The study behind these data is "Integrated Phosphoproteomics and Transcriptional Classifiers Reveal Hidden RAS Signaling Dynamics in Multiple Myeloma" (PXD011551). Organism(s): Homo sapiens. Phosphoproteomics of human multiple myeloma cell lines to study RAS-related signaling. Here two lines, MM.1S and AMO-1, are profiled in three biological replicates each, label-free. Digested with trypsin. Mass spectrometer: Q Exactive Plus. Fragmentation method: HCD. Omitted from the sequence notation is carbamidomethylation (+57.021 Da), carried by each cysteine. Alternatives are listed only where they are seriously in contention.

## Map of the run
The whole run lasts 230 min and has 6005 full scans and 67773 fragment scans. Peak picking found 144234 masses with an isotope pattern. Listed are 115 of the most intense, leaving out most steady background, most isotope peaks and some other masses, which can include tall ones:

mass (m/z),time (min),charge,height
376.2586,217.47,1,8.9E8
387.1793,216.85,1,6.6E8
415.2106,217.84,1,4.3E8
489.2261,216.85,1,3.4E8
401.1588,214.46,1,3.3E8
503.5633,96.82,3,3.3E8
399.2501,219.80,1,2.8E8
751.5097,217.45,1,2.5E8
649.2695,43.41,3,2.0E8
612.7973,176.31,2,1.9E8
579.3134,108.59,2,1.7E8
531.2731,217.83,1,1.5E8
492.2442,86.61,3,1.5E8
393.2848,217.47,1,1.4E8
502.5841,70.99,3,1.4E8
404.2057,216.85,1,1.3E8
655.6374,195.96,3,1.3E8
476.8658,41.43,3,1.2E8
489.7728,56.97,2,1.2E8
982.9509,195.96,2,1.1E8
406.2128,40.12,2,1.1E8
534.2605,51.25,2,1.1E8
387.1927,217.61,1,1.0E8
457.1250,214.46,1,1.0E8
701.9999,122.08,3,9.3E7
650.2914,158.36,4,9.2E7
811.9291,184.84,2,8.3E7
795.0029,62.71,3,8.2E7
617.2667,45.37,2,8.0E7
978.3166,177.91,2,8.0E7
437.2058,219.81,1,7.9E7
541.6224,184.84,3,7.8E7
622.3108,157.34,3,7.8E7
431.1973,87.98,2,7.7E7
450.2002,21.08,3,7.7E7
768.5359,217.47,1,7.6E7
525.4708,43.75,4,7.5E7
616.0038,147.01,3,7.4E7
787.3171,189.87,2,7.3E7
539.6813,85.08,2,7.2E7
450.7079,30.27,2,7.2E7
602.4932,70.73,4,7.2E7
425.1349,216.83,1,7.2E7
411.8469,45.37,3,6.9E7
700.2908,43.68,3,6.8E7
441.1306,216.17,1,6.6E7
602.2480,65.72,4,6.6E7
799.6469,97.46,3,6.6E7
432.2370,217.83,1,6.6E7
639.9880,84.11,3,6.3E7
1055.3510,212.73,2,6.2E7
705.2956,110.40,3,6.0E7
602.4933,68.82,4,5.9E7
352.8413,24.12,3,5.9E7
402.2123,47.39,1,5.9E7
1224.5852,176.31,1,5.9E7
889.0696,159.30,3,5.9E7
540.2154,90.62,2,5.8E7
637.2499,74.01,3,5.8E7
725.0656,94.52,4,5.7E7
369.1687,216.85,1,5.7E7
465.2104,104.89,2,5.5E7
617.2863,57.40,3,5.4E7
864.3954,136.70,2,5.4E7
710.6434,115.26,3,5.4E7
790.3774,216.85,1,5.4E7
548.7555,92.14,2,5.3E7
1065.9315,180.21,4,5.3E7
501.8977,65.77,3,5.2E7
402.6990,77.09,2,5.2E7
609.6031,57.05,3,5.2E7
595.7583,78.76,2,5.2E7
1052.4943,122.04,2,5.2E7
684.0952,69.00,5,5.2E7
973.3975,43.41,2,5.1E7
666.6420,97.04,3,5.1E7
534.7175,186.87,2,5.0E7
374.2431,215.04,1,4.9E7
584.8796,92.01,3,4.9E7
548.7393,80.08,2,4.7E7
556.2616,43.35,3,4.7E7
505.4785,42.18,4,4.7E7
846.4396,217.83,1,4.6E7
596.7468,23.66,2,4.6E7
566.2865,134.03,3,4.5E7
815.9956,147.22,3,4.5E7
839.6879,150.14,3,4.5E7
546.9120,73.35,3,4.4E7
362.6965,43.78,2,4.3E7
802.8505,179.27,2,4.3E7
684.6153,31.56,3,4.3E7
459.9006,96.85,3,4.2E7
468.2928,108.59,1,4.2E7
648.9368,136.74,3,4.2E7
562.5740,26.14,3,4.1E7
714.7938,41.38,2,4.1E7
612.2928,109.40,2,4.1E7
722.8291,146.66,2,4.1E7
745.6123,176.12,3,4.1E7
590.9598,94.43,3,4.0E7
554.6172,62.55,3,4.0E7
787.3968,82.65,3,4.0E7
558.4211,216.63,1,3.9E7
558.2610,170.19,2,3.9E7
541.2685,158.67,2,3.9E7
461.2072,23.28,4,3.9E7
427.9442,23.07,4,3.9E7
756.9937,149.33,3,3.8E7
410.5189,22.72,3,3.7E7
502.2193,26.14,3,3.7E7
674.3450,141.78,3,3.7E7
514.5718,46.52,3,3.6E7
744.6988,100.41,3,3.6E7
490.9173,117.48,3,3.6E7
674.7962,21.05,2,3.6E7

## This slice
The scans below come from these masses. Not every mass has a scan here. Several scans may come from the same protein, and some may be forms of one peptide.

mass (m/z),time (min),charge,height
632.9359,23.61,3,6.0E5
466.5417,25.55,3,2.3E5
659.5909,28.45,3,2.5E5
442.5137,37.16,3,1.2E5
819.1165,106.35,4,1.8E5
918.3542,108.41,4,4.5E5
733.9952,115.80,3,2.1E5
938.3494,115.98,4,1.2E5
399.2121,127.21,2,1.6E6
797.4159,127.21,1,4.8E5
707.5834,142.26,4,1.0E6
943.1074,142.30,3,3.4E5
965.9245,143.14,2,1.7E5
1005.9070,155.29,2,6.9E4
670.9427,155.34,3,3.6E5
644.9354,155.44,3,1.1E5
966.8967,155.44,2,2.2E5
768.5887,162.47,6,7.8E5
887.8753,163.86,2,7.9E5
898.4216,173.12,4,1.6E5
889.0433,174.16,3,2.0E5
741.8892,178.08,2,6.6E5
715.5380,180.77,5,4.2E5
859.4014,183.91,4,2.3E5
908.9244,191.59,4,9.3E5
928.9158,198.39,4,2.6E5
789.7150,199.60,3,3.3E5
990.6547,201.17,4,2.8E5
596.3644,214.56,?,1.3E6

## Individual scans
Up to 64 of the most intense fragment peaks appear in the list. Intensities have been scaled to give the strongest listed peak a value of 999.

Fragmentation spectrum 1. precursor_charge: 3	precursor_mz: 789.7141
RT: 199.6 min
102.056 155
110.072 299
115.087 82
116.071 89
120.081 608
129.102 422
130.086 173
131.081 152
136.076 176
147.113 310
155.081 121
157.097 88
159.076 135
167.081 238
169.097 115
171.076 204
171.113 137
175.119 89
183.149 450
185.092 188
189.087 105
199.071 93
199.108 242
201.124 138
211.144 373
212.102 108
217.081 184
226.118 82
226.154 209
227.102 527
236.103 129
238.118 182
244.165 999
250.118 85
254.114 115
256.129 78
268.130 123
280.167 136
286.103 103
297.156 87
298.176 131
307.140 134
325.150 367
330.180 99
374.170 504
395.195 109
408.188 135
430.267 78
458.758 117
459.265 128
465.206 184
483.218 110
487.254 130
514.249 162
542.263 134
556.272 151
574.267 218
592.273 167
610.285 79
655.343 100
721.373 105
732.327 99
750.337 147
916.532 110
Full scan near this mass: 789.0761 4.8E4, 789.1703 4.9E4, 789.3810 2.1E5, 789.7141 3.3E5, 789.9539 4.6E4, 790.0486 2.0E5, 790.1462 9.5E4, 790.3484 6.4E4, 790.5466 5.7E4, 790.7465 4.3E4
Ranking:
- SAPSSAPSTPLS[+79.9663]TDAPEFLSVPK with an M+1 precursor (prob. 0.25)
- SAPSSAPSTPLST[+79.9663]DAPEFLSVPK with an M+1 precursor (prob. 0.20)
- SAPSSAPST[+79.9663]PLSTDAPEFLSVPK with an M+1 precursor (prob. 0.15)
- SAPSSAPS[+79.9663]TPLSTDAPEFLSVPK with an M+1 precursor (prob. 0.10)
- another sequence or form (prob. 0.30)
Protein: Cytoplasmic phosphatidylinositol transfer protein 1 (PITPNC1, Q9UKF7), if the peptide is right
Annotated peaks for the leading candidate: [(147.113, "y1 +K"), (244.165, "y2 +P"), (430.267, "y4 +SV"), (458.758, "y8++"), (159.076, "b2 +SA"), (256.129, "b3 +P"), (129.102, "y1-H2O"), (130.086, "y1-NH3"), (226.154, "y2-H2O"), (238.118, "b3-H2O"), (325.150, "b4-H2O"), (483.218, "b6-H2O"), (131.081, "a2"), (374.170, "int(PEF)"), (487.254, "int(PEFL)"), (102.056, "immonium E"), (120.081, "immonium F")]

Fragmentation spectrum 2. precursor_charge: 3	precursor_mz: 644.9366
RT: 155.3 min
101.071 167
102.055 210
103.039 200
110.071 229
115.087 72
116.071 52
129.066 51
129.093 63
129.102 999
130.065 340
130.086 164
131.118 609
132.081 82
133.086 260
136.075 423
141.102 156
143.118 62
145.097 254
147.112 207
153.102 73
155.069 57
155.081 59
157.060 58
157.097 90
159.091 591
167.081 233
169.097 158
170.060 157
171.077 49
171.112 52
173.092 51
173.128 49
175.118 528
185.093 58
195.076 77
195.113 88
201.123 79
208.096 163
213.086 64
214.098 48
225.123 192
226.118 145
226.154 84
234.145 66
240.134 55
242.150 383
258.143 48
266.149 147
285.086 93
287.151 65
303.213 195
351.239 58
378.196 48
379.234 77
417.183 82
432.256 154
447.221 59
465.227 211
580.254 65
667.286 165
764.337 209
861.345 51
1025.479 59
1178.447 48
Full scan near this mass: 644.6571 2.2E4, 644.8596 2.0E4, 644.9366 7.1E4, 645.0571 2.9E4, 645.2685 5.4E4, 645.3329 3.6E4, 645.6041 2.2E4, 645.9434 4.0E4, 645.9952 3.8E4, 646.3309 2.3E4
Ranking:
- LQWDGSSDLS[+79.9663]PSDSGSSK (prob. 0.98)
Protein: Ataxin-7-like protein 3 (ATXN7L3, Q14CW9)
Annotated peaks: [(147.112, "y1 +K"), (234.145, "y2 +S"), (378.196, "y4 +GS"), (465.227, "y5 +S"), (580.254, "y6 +D"), (667.286, "y7 +S"), (764.337, "y8 +P"), (242.150, "b2 +LQ"), (129.102, "y1-H2O"), (130.086, "y1-NH3"), (447.221, "y5-H2O"), (417.183, "y9-H3PO4++"), (225.123, "b2-NH3"), (101.071, "immonium Q"), (159.091, "immonium W")]

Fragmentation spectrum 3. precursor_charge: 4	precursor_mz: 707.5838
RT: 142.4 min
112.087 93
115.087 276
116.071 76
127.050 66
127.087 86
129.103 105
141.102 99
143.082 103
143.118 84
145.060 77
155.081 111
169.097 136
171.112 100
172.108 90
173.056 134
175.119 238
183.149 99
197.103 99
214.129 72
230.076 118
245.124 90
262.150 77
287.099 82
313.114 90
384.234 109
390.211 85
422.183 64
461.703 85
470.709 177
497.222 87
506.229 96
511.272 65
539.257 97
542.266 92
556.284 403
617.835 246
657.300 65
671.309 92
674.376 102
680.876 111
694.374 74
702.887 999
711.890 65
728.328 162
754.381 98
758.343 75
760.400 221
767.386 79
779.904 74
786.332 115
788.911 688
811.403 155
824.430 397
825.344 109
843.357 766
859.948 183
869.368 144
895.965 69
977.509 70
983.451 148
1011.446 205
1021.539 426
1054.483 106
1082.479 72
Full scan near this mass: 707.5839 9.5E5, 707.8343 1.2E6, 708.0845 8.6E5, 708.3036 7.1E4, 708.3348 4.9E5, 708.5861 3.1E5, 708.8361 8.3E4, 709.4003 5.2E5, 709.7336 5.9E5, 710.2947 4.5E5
Ranking:
- DGGGVRDEGPAAAGDGLGRPLGPTPS[+79.9663]QSR (prob. 0.90)
- DGGGVRDEGPAAAGDGLGRPLGPT[+79.9663]PSQSR (prob. 0.05)
Protein: Solute carrier family 12 member 2 (SLC12A2, P55011)
Annotated peaks for the leading candidate: [(175.119, "y1 +R"), (262.150, "y2 +S"), (390.211, "y3 +Q"), (173.056, "b2 +DG"), (230.076, "b3 +G"), (287.099, "b4 +G"), (542.266, "b6 +VR"), (657.300, "b7 +D"), (786.332, "b8 +E"), (843.357, "b9 +G"), (422.183, "b9++"), (470.709, "b10++ +P"), (1011.446, "b11 +A"), (506.229, "b11++"), (1082.479, "b12 +A"), (245.124, "y2-NH3"), (556.284, "y5-H3PO4"), (754.381, "y7-H3PO4"), (811.403, "y8-H3PO4"), (1021.539, "y10-H3PO4"), (511.272, "y10-H3PO4++"), (617.835, "y12-H3PO4++"), (674.376, "y13-H3PO4++"), (702.887, "y14-H3PO4++"), (760.400, "y15-H3PO4++"), (788.911, "y16-H3PO4++"), (824.430, "y17-H3PO4++"), (859.948, "y18-H3PO4++"), (825.344, "b9-H2O"), (461.703, "b10-H2O++"), (497.222, "b11-H2O++"), (145.060, "a2"), (758.343, "a8"), (983.451, "a11"), (1054.483, "a12"), (115.087, "int(AA-CO)"), (127.087, "int(GP-CO)"), (141.102, "int(PA-CO)"), (143.082, "int(AA)"), (143.118, "int(GL-CO)"), (155.081, "int(GP)"), (169.097, "int(PA)"), (171.112, "int(GL)"), (214.129, "int(GR)"), (384.234, "int(GLGR)"), (112.087, "immonium R-NH3")]

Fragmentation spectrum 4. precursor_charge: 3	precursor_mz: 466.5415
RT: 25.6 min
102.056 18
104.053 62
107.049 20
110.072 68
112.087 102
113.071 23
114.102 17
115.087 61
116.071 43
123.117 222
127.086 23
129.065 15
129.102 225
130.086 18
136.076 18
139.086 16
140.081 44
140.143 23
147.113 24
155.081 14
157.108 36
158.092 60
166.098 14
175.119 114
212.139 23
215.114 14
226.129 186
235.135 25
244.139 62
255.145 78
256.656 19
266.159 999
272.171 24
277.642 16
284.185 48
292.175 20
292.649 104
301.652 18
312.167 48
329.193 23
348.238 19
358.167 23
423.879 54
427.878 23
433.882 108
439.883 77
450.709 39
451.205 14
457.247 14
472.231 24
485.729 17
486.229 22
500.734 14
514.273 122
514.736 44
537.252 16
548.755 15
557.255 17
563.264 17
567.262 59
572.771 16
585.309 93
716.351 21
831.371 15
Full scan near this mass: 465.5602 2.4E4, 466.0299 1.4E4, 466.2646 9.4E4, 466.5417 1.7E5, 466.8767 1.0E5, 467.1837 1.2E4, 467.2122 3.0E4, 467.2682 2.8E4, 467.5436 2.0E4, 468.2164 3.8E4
Ranking:
- RSS[+79.9663]RDMAGGAGPR (prob. 0.70)
- RS[+79.9663]SRDMAGGAGPR (prob. 0.30)
Protein: Kinesin light chain 2 (KLC2, Q9H0B6)
Annotated peaks for the leading candidate: [(175.119, "y1 +R"), (272.171, "y2 +P"), (329.193, "y3 +G"), (457.247, "y5 +GA"), (514.273, "y6 +G"), (585.309, "y7 +A"), (716.351, "y8 +M"), (831.371, "y9 +D"), (244.139, "b2 +RS"), (157.108, "y1-H2O"), (158.092, "y1-NH3"), (255.145, "y2-NH3"), (312.167, "y3-NH3"), (485.729, "y10-NH3++"), (226.129, "b2-H2O"), (235.135, "b4-H3PO4++"), (292.649, "b5-H3PO4++"), (358.167, "b6-H3PO4++"), (450.709, "b9-H3PO4++"), (486.229, "b10-H3PO4++"), (514.736, "b11-H3PO4++"), (563.264, "b12-H3PO4++"), (433.882, "parent-H3PO4+++"), (104.053, "immonium M"), (112.087, "immonium R-NH3")]

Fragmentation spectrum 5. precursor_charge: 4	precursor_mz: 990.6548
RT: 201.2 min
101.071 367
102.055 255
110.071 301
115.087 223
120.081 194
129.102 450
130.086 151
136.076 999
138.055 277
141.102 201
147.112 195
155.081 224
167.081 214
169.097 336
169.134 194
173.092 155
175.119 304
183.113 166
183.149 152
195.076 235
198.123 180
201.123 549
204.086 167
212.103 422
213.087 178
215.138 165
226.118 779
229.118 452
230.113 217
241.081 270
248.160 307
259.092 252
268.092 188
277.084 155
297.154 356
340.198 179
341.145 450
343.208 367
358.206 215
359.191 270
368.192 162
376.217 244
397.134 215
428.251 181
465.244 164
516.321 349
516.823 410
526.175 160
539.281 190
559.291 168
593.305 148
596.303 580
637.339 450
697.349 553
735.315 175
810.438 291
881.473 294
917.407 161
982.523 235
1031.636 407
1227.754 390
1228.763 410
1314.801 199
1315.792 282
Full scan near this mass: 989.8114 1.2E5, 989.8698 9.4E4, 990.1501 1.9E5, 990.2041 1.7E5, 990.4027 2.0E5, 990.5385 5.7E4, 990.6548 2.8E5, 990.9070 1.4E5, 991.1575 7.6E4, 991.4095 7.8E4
Ranking:
- KGELMENDQDAM[+15.9949]EYS[+79.9663]S[+79.9663]EEEEVDLQTALTGYQTK with an M+2 precursor (prob. 0.50)
- KGELMENDQDAM[+15.9949]EY[+79.9663]S[+79.9663]SEEEEVDLQTALTGYQTK with an M+2 precursor (prob. 0.20)
- KGELMENDQDAM[+15.9949]EY[+79.9663]SS[+79.9663]EEEEVDLQTALTGYQTK with an M+2 precursor (prob. 0.15)
- another sequence or form (prob. 0.15)
Protein: Probable ATP-dependent RNA helicase DDX46 (DDX46, Q7L014)
Annotated peaks for the leading candidate: [(147.112, "y1 +K"), (248.160, "y2 +T"), (376.217, "y3 +Q"), (539.281, "y4 +Y"), (596.303, "y5 +G"), (697.349, "y6 +T"), (810.438, "y7 +L"), (881.473, "y8 +A"), (982.523, "y9 +T"), (428.251, "b4"), (559.291, "b5 +M"), (917.407, "b8 +END"), (129.102, "y1-H2O"), (130.086, "y1-NH3"), (358.206, "y3-H2O"), (359.191, "y3-NH3"), (169.097, "b2-NH3"), (297.154, "b3-H2O"), (101.071, "immonium Q"), (102.055, "immonium E"), (136.076, "immonium Y")]

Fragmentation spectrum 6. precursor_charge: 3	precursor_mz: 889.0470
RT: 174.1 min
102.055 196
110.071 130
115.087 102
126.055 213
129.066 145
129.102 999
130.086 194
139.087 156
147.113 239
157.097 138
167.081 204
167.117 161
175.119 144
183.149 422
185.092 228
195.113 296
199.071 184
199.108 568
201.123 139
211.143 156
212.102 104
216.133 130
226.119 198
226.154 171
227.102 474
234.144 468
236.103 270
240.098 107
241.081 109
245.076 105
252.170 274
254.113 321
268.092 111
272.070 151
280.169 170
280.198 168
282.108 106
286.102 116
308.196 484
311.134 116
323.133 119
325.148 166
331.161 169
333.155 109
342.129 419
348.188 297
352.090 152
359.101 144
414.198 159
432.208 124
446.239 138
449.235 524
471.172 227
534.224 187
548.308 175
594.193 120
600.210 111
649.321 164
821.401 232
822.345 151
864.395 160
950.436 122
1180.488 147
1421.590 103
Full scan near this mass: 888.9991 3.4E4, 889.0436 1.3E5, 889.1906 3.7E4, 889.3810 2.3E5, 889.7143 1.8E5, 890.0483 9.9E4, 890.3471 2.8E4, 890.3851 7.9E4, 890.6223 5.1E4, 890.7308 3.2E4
Ranking:
- ECS[+79.9663]PSSPLPPLPEDEEGSEVTNSK (prob. 0.45)
- ECSPSS[+79.9663]PLPPLPEDEEGSEVTNSK (prob. 0.35)
- ECSPS[+79.9663]SPLPPLPEDEEGSEVTNSK (prob. 0.10)
Protein: Protein lin-37 homolog (LIN37, Q96GY3)
Annotated peaks for the leading candidate: [(147.113, "y1 +K"), (234.144, "y2 +S"), (348.188, "y3 +N"), (449.235, "y4 +T"), (548.308, "y5 +V"), (821.401, "y8 +GSE"), (950.436, "y9 +E"), (864.395, "y16++"), (129.102, "y1-H2O"), (130.086, "y1-NH3"), (216.133, "y2-H2O"), (331.161, "y3-NH3"), (432.208, "y4-NH3"), (272.070, "b2-H2O"), (359.101, "b3-H3PO4"), (102.055, "a1"), (308.196, "int(PLP)"), (342.129, "int(PED)"), (352.090, "int(S[+79.9663]PS)"), (471.172, "int(PEDE)"), (600.210, "int(PEDEE)"), (649.321, "int(PPLPED)")]

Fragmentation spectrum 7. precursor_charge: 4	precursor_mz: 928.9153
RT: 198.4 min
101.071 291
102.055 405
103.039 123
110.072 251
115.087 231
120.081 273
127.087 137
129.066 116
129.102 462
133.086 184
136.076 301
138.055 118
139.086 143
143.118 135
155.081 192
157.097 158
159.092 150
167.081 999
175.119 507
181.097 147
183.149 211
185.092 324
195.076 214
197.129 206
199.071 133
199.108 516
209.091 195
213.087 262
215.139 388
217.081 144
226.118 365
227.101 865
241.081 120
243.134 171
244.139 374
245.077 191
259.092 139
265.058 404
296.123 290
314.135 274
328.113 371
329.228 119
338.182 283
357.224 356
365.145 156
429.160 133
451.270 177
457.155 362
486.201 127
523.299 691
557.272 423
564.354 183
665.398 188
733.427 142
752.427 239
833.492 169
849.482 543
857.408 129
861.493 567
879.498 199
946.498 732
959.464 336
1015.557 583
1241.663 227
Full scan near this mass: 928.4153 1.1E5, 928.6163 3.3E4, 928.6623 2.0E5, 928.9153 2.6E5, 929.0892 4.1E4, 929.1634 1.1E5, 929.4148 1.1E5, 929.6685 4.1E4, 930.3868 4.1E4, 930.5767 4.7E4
Ranking:
- SRIPS[+79.9663]PLQPEMQGTPDDEPSEPEPS[+79.9663]PSTLIYR with an M+2 precursor (prob. 0.90)
Protein: Protein lin-37 homolog (LIN37, Q96GY3)
Annotated peaks: [(175.119, "y1 +R"), (338.182, "y2 +Y"), (451.270, "y3 +I"), (564.354, "y4 +L"), (665.398, "y5 +T"), (752.427, "y6 +S"), (849.482, "y7 +P"), (557.272, "y9++ +PS[+79.9663]"), (244.139, "b2 +SR"), (357.224, "b3 +I"), (959.464, "b8"), (1015.557, "y9-H3PO4"), (1241.663, "y11-H3PO4"), (523.299, "b5-H3PO4"), (733.427, "b7-H3PO4"), (861.493, "b8-H3PO4"), (329.228, "a3"), (296.123, "int(TPD-H2O)"), (314.135, "int(TPD)"), (328.113, "int(PDD)"), (429.160, "int(TPDD)"), (457.155, "int(PDDE)"), (486.201, "int(QPEM)"), (101.071, "immonium Q"), (102.055, "immonium E"), (136.076, "immonium Y")]

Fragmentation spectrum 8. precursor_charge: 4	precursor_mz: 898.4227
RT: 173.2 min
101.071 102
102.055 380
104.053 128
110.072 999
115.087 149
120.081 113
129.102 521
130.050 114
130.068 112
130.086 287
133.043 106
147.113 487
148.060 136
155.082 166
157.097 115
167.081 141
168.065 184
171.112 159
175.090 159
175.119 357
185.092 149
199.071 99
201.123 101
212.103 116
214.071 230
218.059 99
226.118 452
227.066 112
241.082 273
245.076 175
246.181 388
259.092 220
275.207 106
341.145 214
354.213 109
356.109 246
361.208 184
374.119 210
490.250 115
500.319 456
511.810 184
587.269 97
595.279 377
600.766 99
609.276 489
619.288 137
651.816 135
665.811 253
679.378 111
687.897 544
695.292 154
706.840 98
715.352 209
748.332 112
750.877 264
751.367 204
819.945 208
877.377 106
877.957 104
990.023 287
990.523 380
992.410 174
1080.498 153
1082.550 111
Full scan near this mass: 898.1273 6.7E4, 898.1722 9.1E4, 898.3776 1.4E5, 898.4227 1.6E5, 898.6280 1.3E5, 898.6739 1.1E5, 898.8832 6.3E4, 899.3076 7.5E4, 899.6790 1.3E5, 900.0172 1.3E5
Ranking:
- TSSDSALHTSVM[+15.9949]NPS[+79.9663]PQDTYPGPTPPSILPSRR with an M+1 precursor (prob. 0.20)
- TS[+79.9663]SDSALHTSVM[+15.9949]NPSPQDTYPGPTPPSILPSRR with an M+1 precursor (prob. 0.10)
- TSS[+79.9663]DSALHTSVM[+15.9949]NPSPQDTYPGPTPPSILPSRR with an M+1 precursor (prob. 0.10)
- TSSDS[+79.9663]ALHTSVM[+15.9949]NPSPQDTYPGPTPPSILPSRR with an M+1 precursor (prob. 0.05)
- another sequence or form (prob. 0.55)
Protein: CREB-regulated transcription coactivator 2 (CRTC2, Q53ET0), if the peptide is right
Annotated peaks for the leading candidate: [(175.119, "y1 +R"), (511.810, "y9++"), (687.897, "y13++"), (819.945, "y15++ +TY"), (990.023, "y18++ +PQD"), (679.378, "y13-NH3++"), (341.145, "int(PQD)"), (101.071, "immonium Q"), (104.053, "immonium M"), (110.072, "immonium H"), (990.523, "y18++ iso1")]

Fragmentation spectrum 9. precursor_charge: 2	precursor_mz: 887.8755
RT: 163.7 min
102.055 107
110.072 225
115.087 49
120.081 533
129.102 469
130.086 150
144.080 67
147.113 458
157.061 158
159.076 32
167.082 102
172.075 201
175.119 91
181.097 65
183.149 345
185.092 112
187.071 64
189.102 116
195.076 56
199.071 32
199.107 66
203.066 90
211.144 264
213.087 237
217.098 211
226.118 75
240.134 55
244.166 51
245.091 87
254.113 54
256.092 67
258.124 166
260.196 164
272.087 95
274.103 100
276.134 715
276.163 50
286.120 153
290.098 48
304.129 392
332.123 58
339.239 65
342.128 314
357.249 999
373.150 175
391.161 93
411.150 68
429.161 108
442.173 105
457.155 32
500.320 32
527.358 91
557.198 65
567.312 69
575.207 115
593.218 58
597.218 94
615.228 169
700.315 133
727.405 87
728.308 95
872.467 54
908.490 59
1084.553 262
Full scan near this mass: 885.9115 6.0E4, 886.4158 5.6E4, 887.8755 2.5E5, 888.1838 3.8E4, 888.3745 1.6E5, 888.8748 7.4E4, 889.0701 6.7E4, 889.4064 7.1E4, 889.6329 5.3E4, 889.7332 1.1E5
Ranking:
- S[+79.9663]SFSSDPDESEGIPLK (prob. 0.30)
- SSFSS[+79.9663]DPDESEGIPLK (prob. 0.30)
- SS[+79.9663]FSSDPDESEGIPLK (prob. 0.25)
- SSFS[+79.9663]SDPDESEGIPLK (prob. 0.15)
Protein: Isoform Short of Proliferation marker protein Ki-67 (MKI67, P46013-2)
Annotated peaks for the leading candidate: [(147.113, "y1 +K"), (260.196, "y2 +L"), (357.249, "y3 +P"), (527.358, "y5 +GI"), (872.467, "y8 +ESE"), (1084.553, "y10 +PD"), (129.102, "y1-H2O"), (130.086, "y1-NH3"), (339.239, "y3-H2O"), (157.061, "b2-H3PO4"), (304.129, "b3-H3PO4"), (391.161, "b4-H3PO4"), (593.218, "b6-H3PO4"), (256.092, "int(SEG-H2O)"), (272.087, "int(SSD-H2O)"), (274.103, "int(SEG)"), (290.098, "int(SSD)"), (342.128, "int(PDE)"), (429.161, "int(PDES)"), (457.155, "int(DPDE)"), (615.228, "int(PDESEG)"), (102.055, "immonium E"), (120.081, "immonium F")]

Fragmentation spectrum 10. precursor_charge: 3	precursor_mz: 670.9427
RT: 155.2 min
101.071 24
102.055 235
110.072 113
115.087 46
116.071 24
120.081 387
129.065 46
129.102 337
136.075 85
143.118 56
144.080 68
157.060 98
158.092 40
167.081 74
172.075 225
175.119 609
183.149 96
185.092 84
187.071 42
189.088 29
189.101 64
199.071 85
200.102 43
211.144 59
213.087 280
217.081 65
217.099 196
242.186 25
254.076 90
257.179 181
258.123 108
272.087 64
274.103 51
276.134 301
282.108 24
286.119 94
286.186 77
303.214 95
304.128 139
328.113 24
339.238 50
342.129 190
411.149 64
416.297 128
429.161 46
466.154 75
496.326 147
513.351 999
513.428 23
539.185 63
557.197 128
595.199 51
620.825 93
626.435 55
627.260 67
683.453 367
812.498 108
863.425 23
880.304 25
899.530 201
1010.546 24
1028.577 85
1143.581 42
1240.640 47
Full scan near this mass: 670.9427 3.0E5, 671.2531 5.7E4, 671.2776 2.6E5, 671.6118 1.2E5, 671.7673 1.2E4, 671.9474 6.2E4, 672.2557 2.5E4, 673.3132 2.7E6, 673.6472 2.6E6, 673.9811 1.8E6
Ranking:
- SS[+79.9663]FSS[+79.9663]DPDESEGIPLKR (prob. 0.35)
- SS[+79.9663]FS[+79.9663]SDPDESEGIPLKR (prob. 0.30)
- S[+79.9663]SFS[+79.9663]SDPDESEGIPLKR (prob. 0.15)
- S[+79.9663]SFSS[+79.9663]DPDESEGIPLKR (prob. 0.15)
Protein: Isoform Short of Proliferation marker protein Ki-67 (MKI67, P46013-2)
Annotated peaks for the leading candidate: [(175.119, "y1 +R"), (303.214, "y2 +K"), (416.297, "y3 +L"), (513.351, "y4 +P"), (257.179, "y4++"), (626.435, "y5 +I"), (683.453, "y6 +G"), (812.498, "y7 +E"), (899.530, "y8 +S"), (1028.577, "y9 +E"), (620.825, "y11++ +PD"), (158.092, "y1-NH3"), (286.186, "y2-NH3"), (496.326, "y4-NH3"), (157.060, "b2-H3PO4"), (304.128, "b3-H3PO4"), (183.149, "int(IP-CO)"), (185.092, "int(DP-CO)"), (187.071, "int(EG)"), (189.088, "int(ES-CO)"), (199.071, "int(ES-H2O)"), (211.144, "int(IP)"), (213.087, "int(DP)"), (217.081, "int(ES)"), (242.186, "int(LK)"), (274.103, "int(SEG)"), (328.113, "int(DPD)"), (339.238, "int(PLK)"), (342.129, "int(PDE)"), (429.161, "int(PDES)"), (102.055, "immonium E"), (120.081, "immonium F")]

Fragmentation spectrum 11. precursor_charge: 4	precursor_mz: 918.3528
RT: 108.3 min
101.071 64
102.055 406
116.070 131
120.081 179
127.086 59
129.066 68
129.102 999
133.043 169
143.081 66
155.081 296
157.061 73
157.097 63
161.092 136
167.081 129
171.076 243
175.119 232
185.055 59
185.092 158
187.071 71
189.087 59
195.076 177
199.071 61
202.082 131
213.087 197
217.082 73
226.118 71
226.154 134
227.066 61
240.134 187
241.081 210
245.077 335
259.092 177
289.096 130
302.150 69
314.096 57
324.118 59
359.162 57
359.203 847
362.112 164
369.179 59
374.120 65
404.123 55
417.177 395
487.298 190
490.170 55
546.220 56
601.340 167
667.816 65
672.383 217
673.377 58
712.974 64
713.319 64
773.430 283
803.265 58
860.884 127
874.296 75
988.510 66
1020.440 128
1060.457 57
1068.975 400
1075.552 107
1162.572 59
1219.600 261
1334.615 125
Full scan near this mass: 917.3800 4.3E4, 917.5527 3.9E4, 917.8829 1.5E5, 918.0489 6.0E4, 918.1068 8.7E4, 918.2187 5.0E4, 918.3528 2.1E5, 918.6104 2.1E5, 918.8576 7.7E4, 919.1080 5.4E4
Ranking:
- NSCQDSEADEETS[+79.9663]PGFDEQEDGSSSQTANKPSR with an M+1 precursor (prob. 0.50)
- NSCQDS[+79.9663]EADEETSPGFDEQEDGSSSQTANKPSR with an M+1 precursor (prob. 0.40)
- NSCQDSEADEET[+79.9663]SPGFDEQEDGSSSQTANKPSR with an M+1 precursor (prob. 0.05)
Protein: Poly(ADP-ribose) glycohydrolase (PARG, Q86W56)
Annotated peaks for the leading candidate: [(175.119, "y1 +R"), (359.203, "y3 +PS"), (487.298, "y4 +K"), (601.340, "y5 +N"), (672.383, "y6 +A"), (773.430, "y7 +T"), (988.510, "y9 +SQ"), (1075.552, "y10 +S"), (1162.572, "y11 +S"), (1219.600, "y12 +G"), (1334.615, "y13 +D"), (667.816, "y13++"), (860.884, "y16++ +EQE"), (1020.440, "y19++ +GFD"), (1068.975, "y20++ +P"), (712.974, "y20+++"), (202.082, "b2 +NS"), (362.112, "b3 +C"), (490.170, "b4 +Q"), (1060.457, "y20-NH3++"), (185.055, "b2-NH3"), (803.265, "b7-H2O"), (874.296, "b8-H2O"), (127.086, "int(PG-CO)"), (155.081, "int(PG)"), (157.097, "int(PS-CO)"), (167.081, "int(PS-H2O)"), (185.092, "int(PS)"), (187.071, "int(AD)"), (189.087, "int(SE-CO)"), (199.071, "int(SE-H2O)"), (217.082, "int(SE)"), (226.154, "int(KP)"), (227.066, "int(DE-H2O)"), (241.081, "int(EE-H2O)"), (245.077, "int(DE)"), (259.092, "int(EE)"), (289.096, "int(CQ)"), (302.150, "int(PGF)"), (374.120, "int(DEE)"), (404.123, "int(CQD)"), (417.177, "int(PGFD)"), (546.220, "int(PGFDE)"), (101.071, "immonium Q"), (102.055, "immonium E"), (120.081, "immonium F"), (133.043, "immonium C(cam)")]

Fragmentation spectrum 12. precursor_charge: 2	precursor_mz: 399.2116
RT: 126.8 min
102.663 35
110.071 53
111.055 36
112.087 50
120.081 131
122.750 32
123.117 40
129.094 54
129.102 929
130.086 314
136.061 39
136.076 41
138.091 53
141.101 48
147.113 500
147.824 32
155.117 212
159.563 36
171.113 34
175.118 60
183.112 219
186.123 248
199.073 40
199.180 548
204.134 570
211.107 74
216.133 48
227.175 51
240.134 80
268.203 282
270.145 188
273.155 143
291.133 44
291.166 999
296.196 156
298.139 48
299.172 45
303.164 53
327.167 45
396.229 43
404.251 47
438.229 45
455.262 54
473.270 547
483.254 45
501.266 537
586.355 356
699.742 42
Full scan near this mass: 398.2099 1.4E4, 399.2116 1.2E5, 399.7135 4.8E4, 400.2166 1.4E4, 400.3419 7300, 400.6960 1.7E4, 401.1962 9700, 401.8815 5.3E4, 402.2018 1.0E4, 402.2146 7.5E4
Ranking:
- KSSGFSGK (prob. 0.99)
Protein: Probable ATP-dependent RNA helicase DDX46 (DDX46, Q7L014)
Annotated peaks: [(147.113, "y1 +K"), (204.134, "y2 +G"), (291.166, "y3 +S"), (438.229, "y4 +F"), (216.133, "b2 +KS"), (303.164, "b3 +S"), (129.102, "y1-H2O"), (130.086, "y1-NH3"), (186.123, "y2-H2O"), (273.155, "y3-H2O"), (211.107, "y4-NH3++"), (120.081, "immonium F")]

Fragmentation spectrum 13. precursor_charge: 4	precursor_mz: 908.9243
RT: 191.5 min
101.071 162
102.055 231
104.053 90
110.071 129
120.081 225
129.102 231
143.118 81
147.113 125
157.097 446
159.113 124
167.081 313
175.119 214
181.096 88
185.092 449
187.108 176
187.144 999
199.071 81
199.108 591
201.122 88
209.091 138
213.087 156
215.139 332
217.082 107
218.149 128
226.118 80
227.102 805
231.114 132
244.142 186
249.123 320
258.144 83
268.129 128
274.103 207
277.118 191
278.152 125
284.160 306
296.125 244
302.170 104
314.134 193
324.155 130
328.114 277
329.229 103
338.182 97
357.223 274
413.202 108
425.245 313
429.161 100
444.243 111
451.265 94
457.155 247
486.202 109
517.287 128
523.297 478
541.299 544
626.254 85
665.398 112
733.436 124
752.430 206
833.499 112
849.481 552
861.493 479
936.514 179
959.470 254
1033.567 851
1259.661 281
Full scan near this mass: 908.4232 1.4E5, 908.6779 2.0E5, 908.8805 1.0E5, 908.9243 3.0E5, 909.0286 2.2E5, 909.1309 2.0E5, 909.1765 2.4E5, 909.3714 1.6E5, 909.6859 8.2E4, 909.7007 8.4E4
Ranking:
- SRIPS[+79.9663]PLQPEMQGTPDDEPSEPEPSPSTLIYR with an M+2 precursor (prob. 0.90)
Protein: Protein lin-37 homolog (LIN37, Q96GY3)
Annotated peaks: [(175.119, "y1 +R"), (338.182, "y2 +Y"), (451.265, "y3 +I"), (665.398, "y5 +TL"), (752.430, "y6 +S"), (849.481, "y7 +P"), (425.245, "y7++"), (936.514, "y8 +S"), (1033.567, "y9 +P"), (517.287, "y9++"), (1259.661, "y11 +PE"), (244.142, "b2 +SR"), (357.223, "b3 +I"), (959.470, "b8"), (523.297, "b5-H3PO4"), (733.436, "b7-H3PO4"), (861.493, "b8-H3PO4"), (329.229, "a3"), (284.160, "int(STL-H2O)"), (296.125, "int(TPD-H2O)"), (302.170, "int(STL)"), (314.134, "int(TPD)"), (324.155, "int(PEP)"), (328.114, "int(PDD)"), (429.161, "int(TPDD)"), (457.155, "int(PDDE)"), (486.202, "int(QPEM)"), (101.071, "immonium Q"), (102.055, "immonium E"), (104.053, "immonium M")]

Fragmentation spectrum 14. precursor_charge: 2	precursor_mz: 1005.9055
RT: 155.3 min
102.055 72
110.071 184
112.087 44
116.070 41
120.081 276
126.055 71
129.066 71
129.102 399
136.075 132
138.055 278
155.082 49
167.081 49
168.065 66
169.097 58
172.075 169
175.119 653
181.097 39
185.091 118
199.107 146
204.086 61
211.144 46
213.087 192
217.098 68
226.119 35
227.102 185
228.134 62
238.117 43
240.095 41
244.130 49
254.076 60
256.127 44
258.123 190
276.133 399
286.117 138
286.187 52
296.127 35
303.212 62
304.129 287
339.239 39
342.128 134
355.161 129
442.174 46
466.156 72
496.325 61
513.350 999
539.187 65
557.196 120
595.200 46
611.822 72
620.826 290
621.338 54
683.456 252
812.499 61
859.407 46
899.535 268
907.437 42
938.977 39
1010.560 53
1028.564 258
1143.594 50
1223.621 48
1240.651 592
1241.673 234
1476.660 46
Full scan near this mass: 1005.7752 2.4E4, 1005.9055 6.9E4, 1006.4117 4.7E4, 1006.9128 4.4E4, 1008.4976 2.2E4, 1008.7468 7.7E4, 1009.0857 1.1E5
Ranking:
- S[+79.9663]SFS[+79.9663]SDPDESEGIPLKR (prob. 0.25)
- SSFS[+79.9663]S[+79.9663]DPDESEGIPLKR (prob. 0.25)
- S[+79.9663]SFSS[+79.9663]DPDESEGIPLKR (prob. 0.20)
- SS[+79.9663]FSS[+79.9663]DPDESEGIPLKR (prob. 0.15)
- another sequence or form (prob. 0.15)
Protein: Isoform Short of Proliferation marker protein Ki-67 (MKI67, P46013-2)
Annotated peaks for the leading candidate: [(175.119, "y1 +R"), (303.212, "y2 +K"), (513.350, "y4 +PL"), (683.456, "y6 +GI"), (812.499, "y7 +E"), (899.535, "y8 +S"), (1028.564, "y9 +E"), (1143.594, "y10 +D"), (1240.651, "y11 +P"), (620.826, "y11++"), (286.187, "y2-NH3"), (496.325, "y4-NH3"), (1010.560, "y9-H2O"), (1223.621, "y11-NH3"), (611.822, "y11-H2O++"), (304.129, "b3-H3PO4"), (185.091, "int(DP-CO)"), (211.144, "int(IP)"), (213.087, "int(DP)"), (339.239, "int(PLK)"), (342.128, "int(PDE)"), (102.055, "immonium E"), (112.087, "immonium R-NH3"), (120.081, "immonium F")]

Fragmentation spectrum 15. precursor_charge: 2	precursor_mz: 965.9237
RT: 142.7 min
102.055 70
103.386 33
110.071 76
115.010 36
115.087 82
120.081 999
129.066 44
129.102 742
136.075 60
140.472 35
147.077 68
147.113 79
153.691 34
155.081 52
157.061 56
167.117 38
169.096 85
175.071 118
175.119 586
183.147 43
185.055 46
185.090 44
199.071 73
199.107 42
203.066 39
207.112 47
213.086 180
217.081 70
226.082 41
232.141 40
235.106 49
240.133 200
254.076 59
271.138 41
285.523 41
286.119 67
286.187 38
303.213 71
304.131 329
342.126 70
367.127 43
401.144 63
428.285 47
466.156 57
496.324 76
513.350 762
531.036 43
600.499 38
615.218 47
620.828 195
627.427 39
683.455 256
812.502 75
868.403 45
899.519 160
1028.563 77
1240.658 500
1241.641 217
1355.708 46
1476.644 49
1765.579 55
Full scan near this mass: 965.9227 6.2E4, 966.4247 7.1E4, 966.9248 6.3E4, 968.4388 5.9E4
Ranking:
- SSFSS[+79.9663]DPDESEGIPLKR (prob. 0.35)
- SSFS[+79.9663]SDPDESEGIPLKR (prob. 0.35)
- S[+79.9663]SFSSDPDESEGIPLKR (prob. 0.15)
- SS[+79.9663]FSSDPDESEGIPLKR (prob. 0.15)
Protein: Isoform Short of Proliferation marker protein Ki-67 (MKI67, P46013-2)
Annotated peaks for the leading candidate: [(175.119, "y1 +R"), (303.213, "y2 +K"), (513.350, "y4 +PL"), (683.455, "y6 +GI"), (812.502, "y7 +E"), (1028.563, "y9 +ES"), (1240.658, "y11 +PD"), (620.828, "y11++"), (175.071, "b2 +SS"), (286.187, "y2-NH3"), (496.324, "y4-NH3"), (157.061, "b2-H2O"), (304.131, "b3-H2O"), (147.077, "a2"), (185.090, "int(DP-CO)"), (199.071, "int(ES-H2O)"), (207.112, "int(SF-CO)"), (213.086, "int(DP)"), (217.081, "int(ES)"), (235.106, "int(SF)"), (342.126, "int(PDE)"), (102.055, "immonium E"), (120.081, "immonium F")]

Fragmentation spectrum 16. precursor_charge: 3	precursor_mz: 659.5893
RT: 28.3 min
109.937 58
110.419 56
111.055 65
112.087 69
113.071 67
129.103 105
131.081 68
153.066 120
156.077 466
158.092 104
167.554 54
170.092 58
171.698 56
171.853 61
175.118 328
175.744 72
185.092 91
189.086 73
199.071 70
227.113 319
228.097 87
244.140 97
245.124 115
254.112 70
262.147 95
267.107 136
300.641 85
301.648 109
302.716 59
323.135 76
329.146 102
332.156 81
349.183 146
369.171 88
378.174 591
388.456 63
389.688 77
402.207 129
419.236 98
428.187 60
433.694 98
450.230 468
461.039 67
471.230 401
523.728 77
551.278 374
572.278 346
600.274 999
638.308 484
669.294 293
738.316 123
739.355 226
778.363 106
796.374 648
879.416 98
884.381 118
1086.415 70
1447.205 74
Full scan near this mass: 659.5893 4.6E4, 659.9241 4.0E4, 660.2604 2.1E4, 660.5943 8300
Ranking:
- SRTGS[+79.9663]ESS[+79.9663]QTGTSTTSSR (prob. 0.40)
- SRTGS[+79.9663]ES[+79.9663]SQTGTSTTSSR (prob. 0.30)
- SRTGS[+79.9663]ESSQT[+79.9663]GTSTTSSR (prob. 0.25)
Protein: Eukaryotic translation initiation factor 4B (EIF4B, P23588)
Annotated peaks for the leading candidate: [(175.118, "y1 +R"), (262.147, "y2 +S"), (349.183, "y3 +S"), (450.230, "y4 +T"), (551.278, "y5 +T"), (638.308, "y6 +S"), (739.355, "y7 +T"), (796.374, "y8 +G"), (244.140, "b2 +SR"), (402.207, "b4 +TG"), (158.092, "y1-NH3"), (245.124, "y2-NH3"), (332.156, "y3-NH3"), (778.363, "y8-H2O"), (389.688, "y8-H2O++"), (879.416, "y9-H2O"), (227.113, "b2-NH3"), (471.230, "b5-H3PO4"), (600.274, "b6-H3PO4"), (300.641, "b6-H3PO4++"), (189.086, "int(TS)"), (112.087, "immonium R-NH3")]

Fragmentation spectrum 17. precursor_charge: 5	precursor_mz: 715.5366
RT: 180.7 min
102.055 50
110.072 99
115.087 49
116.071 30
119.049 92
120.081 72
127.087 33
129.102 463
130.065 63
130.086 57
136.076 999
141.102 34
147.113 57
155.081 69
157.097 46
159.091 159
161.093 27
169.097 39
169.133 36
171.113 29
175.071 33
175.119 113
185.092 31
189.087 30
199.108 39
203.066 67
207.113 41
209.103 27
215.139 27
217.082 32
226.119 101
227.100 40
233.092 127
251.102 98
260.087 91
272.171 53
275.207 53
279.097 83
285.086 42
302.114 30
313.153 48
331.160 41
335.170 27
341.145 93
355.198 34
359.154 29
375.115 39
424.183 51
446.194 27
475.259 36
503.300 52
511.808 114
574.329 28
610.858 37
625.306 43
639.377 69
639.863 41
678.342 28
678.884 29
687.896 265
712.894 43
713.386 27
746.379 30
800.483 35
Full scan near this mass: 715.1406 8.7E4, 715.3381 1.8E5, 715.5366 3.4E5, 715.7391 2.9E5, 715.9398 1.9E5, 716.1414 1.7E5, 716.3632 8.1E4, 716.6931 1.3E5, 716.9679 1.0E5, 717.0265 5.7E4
Ranking:
- TSSDSALHTSVMNPS[+79.9663]PQDTYPGPTPPSILPSRR (prob. 0.20)
- TSS[+79.9663]DSALHTSVMNPSPQDTYPGPTPPSILPSRR (prob. 0.10)
- TSSDSALHTSVMNPSPQDTY[+79.9663]PGPTPPSILPSRR (prob. 0.10)
- TSSDS[+79.9663]ALHTSVMNPSPQDTYPGPTPPSILPSRR (prob. 0.05)
- another sequence or form (prob. 0.55)
Protein: CREB-regulated transcription coactivator 2 (CRTC2, Q53ET0), if the peptide is right
Annotated peaks for the leading candidate: [(175.119, "y1 +R"), (511.808, "y9++"), (610.858, "y11++ +PT"), (687.896, "y13++ +PG"), (189.087, "b2 +TS"), (503.300, "y9-NH3++"), (161.093, "a2"), (341.145, "int(PQD)"), (110.072, "immonium H"), (136.076, "immonium Y")]

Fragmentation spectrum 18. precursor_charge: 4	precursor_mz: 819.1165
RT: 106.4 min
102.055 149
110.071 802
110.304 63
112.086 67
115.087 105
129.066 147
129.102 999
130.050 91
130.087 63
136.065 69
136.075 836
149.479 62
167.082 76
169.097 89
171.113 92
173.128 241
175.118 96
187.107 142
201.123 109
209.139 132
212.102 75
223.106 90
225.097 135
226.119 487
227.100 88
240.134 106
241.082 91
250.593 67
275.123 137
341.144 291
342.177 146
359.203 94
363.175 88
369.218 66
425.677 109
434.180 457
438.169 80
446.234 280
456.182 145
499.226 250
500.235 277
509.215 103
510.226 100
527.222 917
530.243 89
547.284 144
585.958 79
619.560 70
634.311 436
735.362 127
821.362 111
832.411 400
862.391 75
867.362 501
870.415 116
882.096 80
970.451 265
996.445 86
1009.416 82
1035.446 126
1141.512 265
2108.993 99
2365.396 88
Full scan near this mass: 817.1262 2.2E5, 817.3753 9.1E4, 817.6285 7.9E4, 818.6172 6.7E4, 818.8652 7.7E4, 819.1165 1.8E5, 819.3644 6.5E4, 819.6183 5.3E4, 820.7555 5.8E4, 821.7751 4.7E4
Ranking:
- SGSSHAPQDVSLSYPQHHVGNSS[+79.9663]PTSTSPSR with an M+2 precursor (prob. 0.55)
- SGSSHAPQDVSLS[+79.9663]YPQHHVGNSSPTSTSPSR with an M+2 precursor (prob. 0.10)
- SGSSHAPQDVSLSYPQHHVGNS[+79.9663]SPTSTSPSR with an M+2 precursor (prob. 0.10)
- SGSSHAPQDVS[+79.9663]LSYPQHHVGNSSPTSTSPSR with an M+2 precursor (prob. 0.05)
- another sequence or form (prob. 0.20)
Protein: RNA-binding protein 7 (RBM7, Q9Y580)
Annotated peaks for the leading candidate: [(175.118, "y1 +R"), (359.203, "y3 +PS"), (446.234, "y4 +S"), (547.284, "y5 +T"), (634.311, "y6 +S"), (735.362, "y7 +T"), (832.411, "y8 +P"), (456.182, "b5"), (527.222, "b6 +A"), (867.362, "b9 +PQD"), (434.180, "b9++"), (342.177, "y3-NH3"), (438.169, "b5-H2O"), (509.215, "b6-H2O"), (1035.446, "b11-H2O"), (499.226, "a6"), (169.097, "int(AP)"), (173.128, "int(SL-CO)"), (187.107, "int(VS)"), (201.123, "int(SL)"), (225.097, "int(SH)"), (226.119, "int(PQ)"), (275.123, "int(HH)"), (341.144, "int(PQD)"), (363.175, "int(PQH)"), (500.235, "int(PQHH)"), (110.071, "immonium H"), (112.086, "immonium R-NH3"), (136.075, "immonium Y")]

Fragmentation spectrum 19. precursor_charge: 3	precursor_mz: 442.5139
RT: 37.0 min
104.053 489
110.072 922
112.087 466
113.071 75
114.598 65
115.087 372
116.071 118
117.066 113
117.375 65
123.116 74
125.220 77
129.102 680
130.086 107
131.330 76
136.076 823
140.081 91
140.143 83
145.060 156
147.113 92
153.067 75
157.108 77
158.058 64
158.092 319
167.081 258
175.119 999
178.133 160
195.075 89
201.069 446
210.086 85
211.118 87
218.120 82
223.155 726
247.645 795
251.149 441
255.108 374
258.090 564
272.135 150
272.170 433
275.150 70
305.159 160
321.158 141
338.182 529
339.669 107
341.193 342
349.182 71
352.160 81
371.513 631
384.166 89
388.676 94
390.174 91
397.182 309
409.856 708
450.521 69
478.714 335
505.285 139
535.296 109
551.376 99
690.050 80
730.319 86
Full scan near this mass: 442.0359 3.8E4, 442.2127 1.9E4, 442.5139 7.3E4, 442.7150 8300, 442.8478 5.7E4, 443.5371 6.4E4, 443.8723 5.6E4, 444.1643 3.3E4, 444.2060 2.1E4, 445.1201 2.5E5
Ranking:
- DRYDS[+79.9663]DRYR (prob. 0.99)
Protein: Eukaryotic translation initiation factor 4B (EIF4B, P23588)
Annotated peaks: [(175.119, "y1 +R"), (338.182, "y2 +Y"), (247.645, "y3++ +R"), (305.159, "y4++ +D"), (272.135, "b2 +DR"), (157.108, "y1-H2O"), (158.092, "y1-NH3"), (321.158, "y2-NH3"), (339.669, "y5-H3PO4++"), (397.182, "y6-H3PO4++"), (478.714, "y7-H3PO4++"), (255.108, "b2-NH3"), (409.856, "parent-H3PO4+++"), (112.087, "immonium R-NH3"), (136.076, "immonium Y")]

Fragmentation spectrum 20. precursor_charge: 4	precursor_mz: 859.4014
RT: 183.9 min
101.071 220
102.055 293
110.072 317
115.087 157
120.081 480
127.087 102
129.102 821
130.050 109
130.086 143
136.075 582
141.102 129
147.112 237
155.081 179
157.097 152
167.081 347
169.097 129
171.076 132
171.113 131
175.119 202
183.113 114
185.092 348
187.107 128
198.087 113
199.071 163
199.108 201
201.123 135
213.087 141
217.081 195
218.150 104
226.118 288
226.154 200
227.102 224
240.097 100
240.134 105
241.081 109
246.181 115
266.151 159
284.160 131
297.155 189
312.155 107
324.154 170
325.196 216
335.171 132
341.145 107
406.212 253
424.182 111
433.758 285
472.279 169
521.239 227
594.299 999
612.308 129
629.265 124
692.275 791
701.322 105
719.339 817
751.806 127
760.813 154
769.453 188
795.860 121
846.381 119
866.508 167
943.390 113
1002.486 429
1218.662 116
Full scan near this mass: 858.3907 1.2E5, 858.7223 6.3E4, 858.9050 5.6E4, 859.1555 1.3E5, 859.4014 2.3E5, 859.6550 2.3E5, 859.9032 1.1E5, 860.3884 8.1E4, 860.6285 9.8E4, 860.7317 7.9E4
Ranking: unidentified

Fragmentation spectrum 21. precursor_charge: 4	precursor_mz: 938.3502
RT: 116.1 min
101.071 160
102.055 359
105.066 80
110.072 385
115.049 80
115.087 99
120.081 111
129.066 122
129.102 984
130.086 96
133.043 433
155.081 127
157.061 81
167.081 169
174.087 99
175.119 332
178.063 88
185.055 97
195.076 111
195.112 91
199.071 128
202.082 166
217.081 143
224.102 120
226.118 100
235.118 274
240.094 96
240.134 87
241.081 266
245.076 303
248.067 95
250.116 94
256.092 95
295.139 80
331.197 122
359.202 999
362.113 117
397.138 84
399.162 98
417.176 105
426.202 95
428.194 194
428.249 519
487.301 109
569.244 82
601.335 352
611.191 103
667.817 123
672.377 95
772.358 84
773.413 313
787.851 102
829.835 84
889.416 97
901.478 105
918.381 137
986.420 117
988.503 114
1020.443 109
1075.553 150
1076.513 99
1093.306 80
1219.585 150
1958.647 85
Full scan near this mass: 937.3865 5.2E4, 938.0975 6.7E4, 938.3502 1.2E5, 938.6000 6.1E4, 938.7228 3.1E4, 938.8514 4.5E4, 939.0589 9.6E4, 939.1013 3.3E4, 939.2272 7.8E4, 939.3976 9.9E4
Ranking:
- NSCQDS[+79.9663]EADEETS[+79.9663]PGFDEQEDGSSSQTANKPSR with an M+1 precursor (prob. 0.60)
- NSCQDSEADEET[+79.9663]S[+79.9663]PGFDEQEDGSSSQTANKPSR with an M+1 precursor (prob. 0.20)
- NSCQDS[+79.9663]EADEET[+79.9663]SPGFDEQEDGSSSQTANKPSR with an M+1 precursor (prob. 0.10)
Protein: Poly(ADP-ribose) glycohydrolase (PARG, Q86W56)
Annotated peaks for the leading candidate: [(175.119, "y1 +R"), (359.202, "y3 +PS"), (487.301, "y4 +K"), (601.335, "y5 +N"), (672.377, "y6 +A"), (773.413, "y7 +T"), (901.478, "y8 +Q"), (988.503, "y9 +S"), (1075.553, "y10 +S"), (1219.585, "y12 +GS"), (667.817, "y13++ +D"), (1020.443, "y19++"), (202.082, "b2 +NS"), (362.113, "b3 +C"), (787.851, "y15-NH3++"), (185.055, "b2-NH3"), (174.087, "a2"), (417.176, "int(PGFD)"), (101.071, "immonium Q"), (102.055, "immonium E"), (120.081, "immonium F"), (133.043, "immonium C(cam)")]

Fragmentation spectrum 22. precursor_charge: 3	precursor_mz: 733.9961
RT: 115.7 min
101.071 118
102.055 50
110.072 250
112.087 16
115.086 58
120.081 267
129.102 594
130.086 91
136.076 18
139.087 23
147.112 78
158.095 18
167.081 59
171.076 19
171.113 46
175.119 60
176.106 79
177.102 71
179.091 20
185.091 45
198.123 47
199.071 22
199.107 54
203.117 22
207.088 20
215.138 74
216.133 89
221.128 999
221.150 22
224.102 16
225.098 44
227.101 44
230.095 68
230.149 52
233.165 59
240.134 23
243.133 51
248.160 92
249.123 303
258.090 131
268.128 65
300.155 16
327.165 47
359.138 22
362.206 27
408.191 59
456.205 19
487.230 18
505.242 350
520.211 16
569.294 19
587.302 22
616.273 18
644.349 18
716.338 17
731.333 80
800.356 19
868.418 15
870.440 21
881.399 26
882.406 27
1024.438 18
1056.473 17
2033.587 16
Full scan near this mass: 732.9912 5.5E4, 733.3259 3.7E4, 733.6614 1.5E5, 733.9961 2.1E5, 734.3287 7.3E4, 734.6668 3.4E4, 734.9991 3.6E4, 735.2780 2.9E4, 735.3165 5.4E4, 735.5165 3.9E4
Ranking:
- TFLESKEELSHS[+79.9663]PEPCTK with an M+1 precursor (prob. 0.90)
- TFLESKEELS[+79.9663]HSPEPCTK with an M+1 precursor (prob. 0.10)
Protein: Lysine-specific demethylase 5C (KDM5C, P41229)
Annotated peaks for the leading candidate: [(147.112, "y1 +K"), (248.160, "y2 +T"), (408.191, "y3 +C"), (505.242, "y4 +P"), (731.333, "y6 +PE"), (249.123, "b2 +TF"), (362.206, "b3 +L"), (129.102, "y1-H2O"), (130.086, "y1-NH3"), (230.149, "y2-H2O"), (487.230, "y4-H2O"), (616.273, "y5-H2O"), (800.356, "y7-H3PO4"), (221.128, "a2"), (198.123, "int(SK-H2O)"), (199.107, "int(PE-CO)"), (207.088, "int(SH-H2O)"), (215.138, "int(LE-CO)"), (216.133, "int(SK)"), (225.098, "int(SH)"), (227.101, "int(PE)"), (230.095, "int(PC-CO)"), (243.133, "int(LE)"), (258.090, "int(PC)"), (359.138, "int(PCT)"), (102.055, "immonium E"), (110.072, "immonium H"), (120.081, "immonium F")]

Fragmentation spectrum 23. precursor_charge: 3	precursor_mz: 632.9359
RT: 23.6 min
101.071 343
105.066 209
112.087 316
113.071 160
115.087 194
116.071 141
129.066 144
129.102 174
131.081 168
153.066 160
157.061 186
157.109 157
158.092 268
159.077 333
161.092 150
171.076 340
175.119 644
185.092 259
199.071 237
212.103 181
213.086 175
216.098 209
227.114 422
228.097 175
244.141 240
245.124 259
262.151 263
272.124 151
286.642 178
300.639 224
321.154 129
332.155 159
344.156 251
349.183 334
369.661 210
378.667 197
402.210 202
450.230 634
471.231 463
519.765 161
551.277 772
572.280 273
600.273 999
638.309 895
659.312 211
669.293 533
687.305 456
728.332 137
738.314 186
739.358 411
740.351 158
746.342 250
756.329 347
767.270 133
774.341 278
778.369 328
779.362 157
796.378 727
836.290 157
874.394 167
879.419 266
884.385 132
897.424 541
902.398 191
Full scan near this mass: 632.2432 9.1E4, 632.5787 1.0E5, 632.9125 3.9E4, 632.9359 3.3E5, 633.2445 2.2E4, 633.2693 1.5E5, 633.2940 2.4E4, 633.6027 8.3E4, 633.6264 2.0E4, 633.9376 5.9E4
Ranking:
- SRTGS[+79.9663]ESSQTGTSTTSSR (prob. 0.80)
- SRTGSES[+79.9663]SQTGTSTTSSR (prob. 0.10)
- SRT[+79.9663]GSESSQTGTSTTSSR (prob. 0.05)
Protein: Eukaryotic translation initiation factor 4B (EIF4B, P23588)
Annotated peaks for the leading candidate: [(175.119, "y1 +R"), (262.151, "y2 +S"), (349.183, "y3 +S"), (450.230, "y4 +T"), (551.277, "y5 +T"), (638.309, "y6 +S"), (739.358, "y7 +T"), (796.378, "y8 +G"), (897.424, "y9 +T"), (600.273, "y12++ +SSQ"), (244.141, "b2 +SR"), (402.210, "b4 +TG"), (157.109, "y1-H2O"), (158.092, "y1-NH3"), (245.124, "y2-NH3"), (332.155, "y3-NH3"), (778.369, "y8-H2O"), (879.419, "y9-H2O"), (227.114, "b2-NH3"), (471.231, "b5-H3PO4"), (300.639, "b6-H3PO4++"), (687.305, "b7-H3PO4"), (767.270, "b7-H2O"), (344.156, "b7-H3PO4++"), (774.341, "b8-H3PO4"), (902.398, "b9-H3PO4"), (131.081, "int(TG-CO)"), (159.077, "int(TG)"), (216.098, "int(SQ)"), (101.071, "immonium Q"), (112.087, "immonium R-NH3")]

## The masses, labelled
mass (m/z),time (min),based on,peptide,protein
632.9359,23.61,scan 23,SRTGS[+79.9663]ESSQTGTSTTSSR (site uncertain),EIF4B
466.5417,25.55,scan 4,RSS[+79.9663]RDMAGGAGPR (site uncertain),KLC2
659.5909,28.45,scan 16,SRTGS[+79.9663]ESS[+79.9663]QTGTSTTSSR (site uncertain),EIF4B
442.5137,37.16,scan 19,DRYDS[+79.9663]DRYR,EIF4B
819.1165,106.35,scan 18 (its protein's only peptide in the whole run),SGSSHAPQDVSLSYPQHHVGNSS[+79.9663]PTSTSPSR with an M+2 precursor (site uncertain),RBM7 (rests on one peptide)
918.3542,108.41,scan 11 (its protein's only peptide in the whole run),NSCQDSEADEETS[+79.9663]PGFDEQEDGSSSQTANKPSR with an M+1 precursor (site uncertain),PARG (rests on one peptide)
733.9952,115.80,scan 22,TFLESKEELSHS[+79.9663]PEPCTK with an M+1 precursor (site uncertain),KDM5C
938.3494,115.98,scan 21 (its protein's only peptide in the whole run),NSCQDS[+79.9663]EADEETS[+79.9663]PGFDEQEDGSSSQTANKPSR with an M+1 precursor (site uncertain),PARG (rests on one peptide)
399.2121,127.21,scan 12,KSSGFSGK,DDX46
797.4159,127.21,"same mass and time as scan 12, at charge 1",KSSGFSGK,DDX46
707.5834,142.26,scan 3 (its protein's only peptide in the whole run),DGGGVRDEGPAAAGDGLGRPLGPTPS[+79.9663]QSR (site uncertain),SLC12A2 (rests on one peptide)
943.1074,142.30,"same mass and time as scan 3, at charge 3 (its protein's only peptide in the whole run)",DGGGVRDEGPAAAGDGLGRPLGPTPS[+79.9663]QSR (site uncertain),SLC12A2 (rests on one peptide)
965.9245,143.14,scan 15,SSFSS[+79.9663]DPDESEGIPLKR (site uncertain),MKI67
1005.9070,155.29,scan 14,S[+79.9663]SFS[+79.9663]SDPDESEGIPLKR (site uncertain),MKI67
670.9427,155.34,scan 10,SS[+79.9663]FSS[+79.9663]DPDESEGIPLKR (site uncertain),MKI67
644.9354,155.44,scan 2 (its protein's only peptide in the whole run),LQWDGSSDLS[+79.9663]PSDSGSSK,ATXN7L3 (rests on one peptide)
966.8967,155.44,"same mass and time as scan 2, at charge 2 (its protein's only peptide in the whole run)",LQWDGSSDLS[+79.9663]PSDSGSSK,ATXN7L3 (rests on one peptide)
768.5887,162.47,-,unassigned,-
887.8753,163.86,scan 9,S[+79.9663]SFSSDPDESEGIPLK (site uncertain),MKI67
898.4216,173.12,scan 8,TSSDSALHTSVM[+15.9949]NPS[+79.9663]PQDTYPGPTPPSILPSRR with an M+1 precursor (only a guess),"CRTC2, if the peptide is right"
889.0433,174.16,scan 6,ECS[+79.9663]PSSPLPPLPEDEEGSEVTNSK (site uncertain),LIN37
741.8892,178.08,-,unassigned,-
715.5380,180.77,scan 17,TSSDSALHTSVMNPS[+79.9663]PQDTYPGPTPPSILPSRR (only a guess),"CRTC2, if the peptide is right"
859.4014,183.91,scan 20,unassigned,-
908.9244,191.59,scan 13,SRIPS[+79.9663]PLQPEMQGTPDDEPSEPEPSPSTLIYR with an M+2 precursor,LIN37
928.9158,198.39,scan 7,SRIPS[+79.9663]PLQPEMQGTPDDEPSEPEPS[+79.9663]PSTLIYR with an M+2 precursor,LIN37
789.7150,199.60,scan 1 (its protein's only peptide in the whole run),SAPSSAPSTPLS[+79.9663]TDAPEFLSVPK with an M+1 precursor (only a guess),"PITPNC1, if the peptide is right (rests on one peptide)"
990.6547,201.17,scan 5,KGELMENDQDAM[+15.9949]EYS[+79.9663]S[+79.9663]EEEEVDLQTALTGYQTK with an M+2 precursor (site uncertain),DDX46
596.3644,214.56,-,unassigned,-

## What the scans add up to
- Scans 5 and 12: 2 peptides of Probable ATP-dependent RNA helicase DDX46 (DDX46, Q7L014). These scans cover residues 281-313 and 769-776 of its 1031 residues.
- Scans 6, 7 and 13: 2 peptides of Protein lin-37 homolog (LIN37, Q96GY3). These scans cover residues 133-156 and 178-209 of its 246 residues.
- Scans 9, 10, 14 and 15: 2 peptides of Isoform Short of Proliferation marker protein Ki-67 (MKI67, P46013-2). These scans cover residues 127-143 of its 2896 residues.
- Scans 16, 19 and 23: 2 peptides of Eukaryotic translation initiation factor 4B (EIF4B, P23588). These scans cover residues 226-234 and 418-435 of its 611 residues.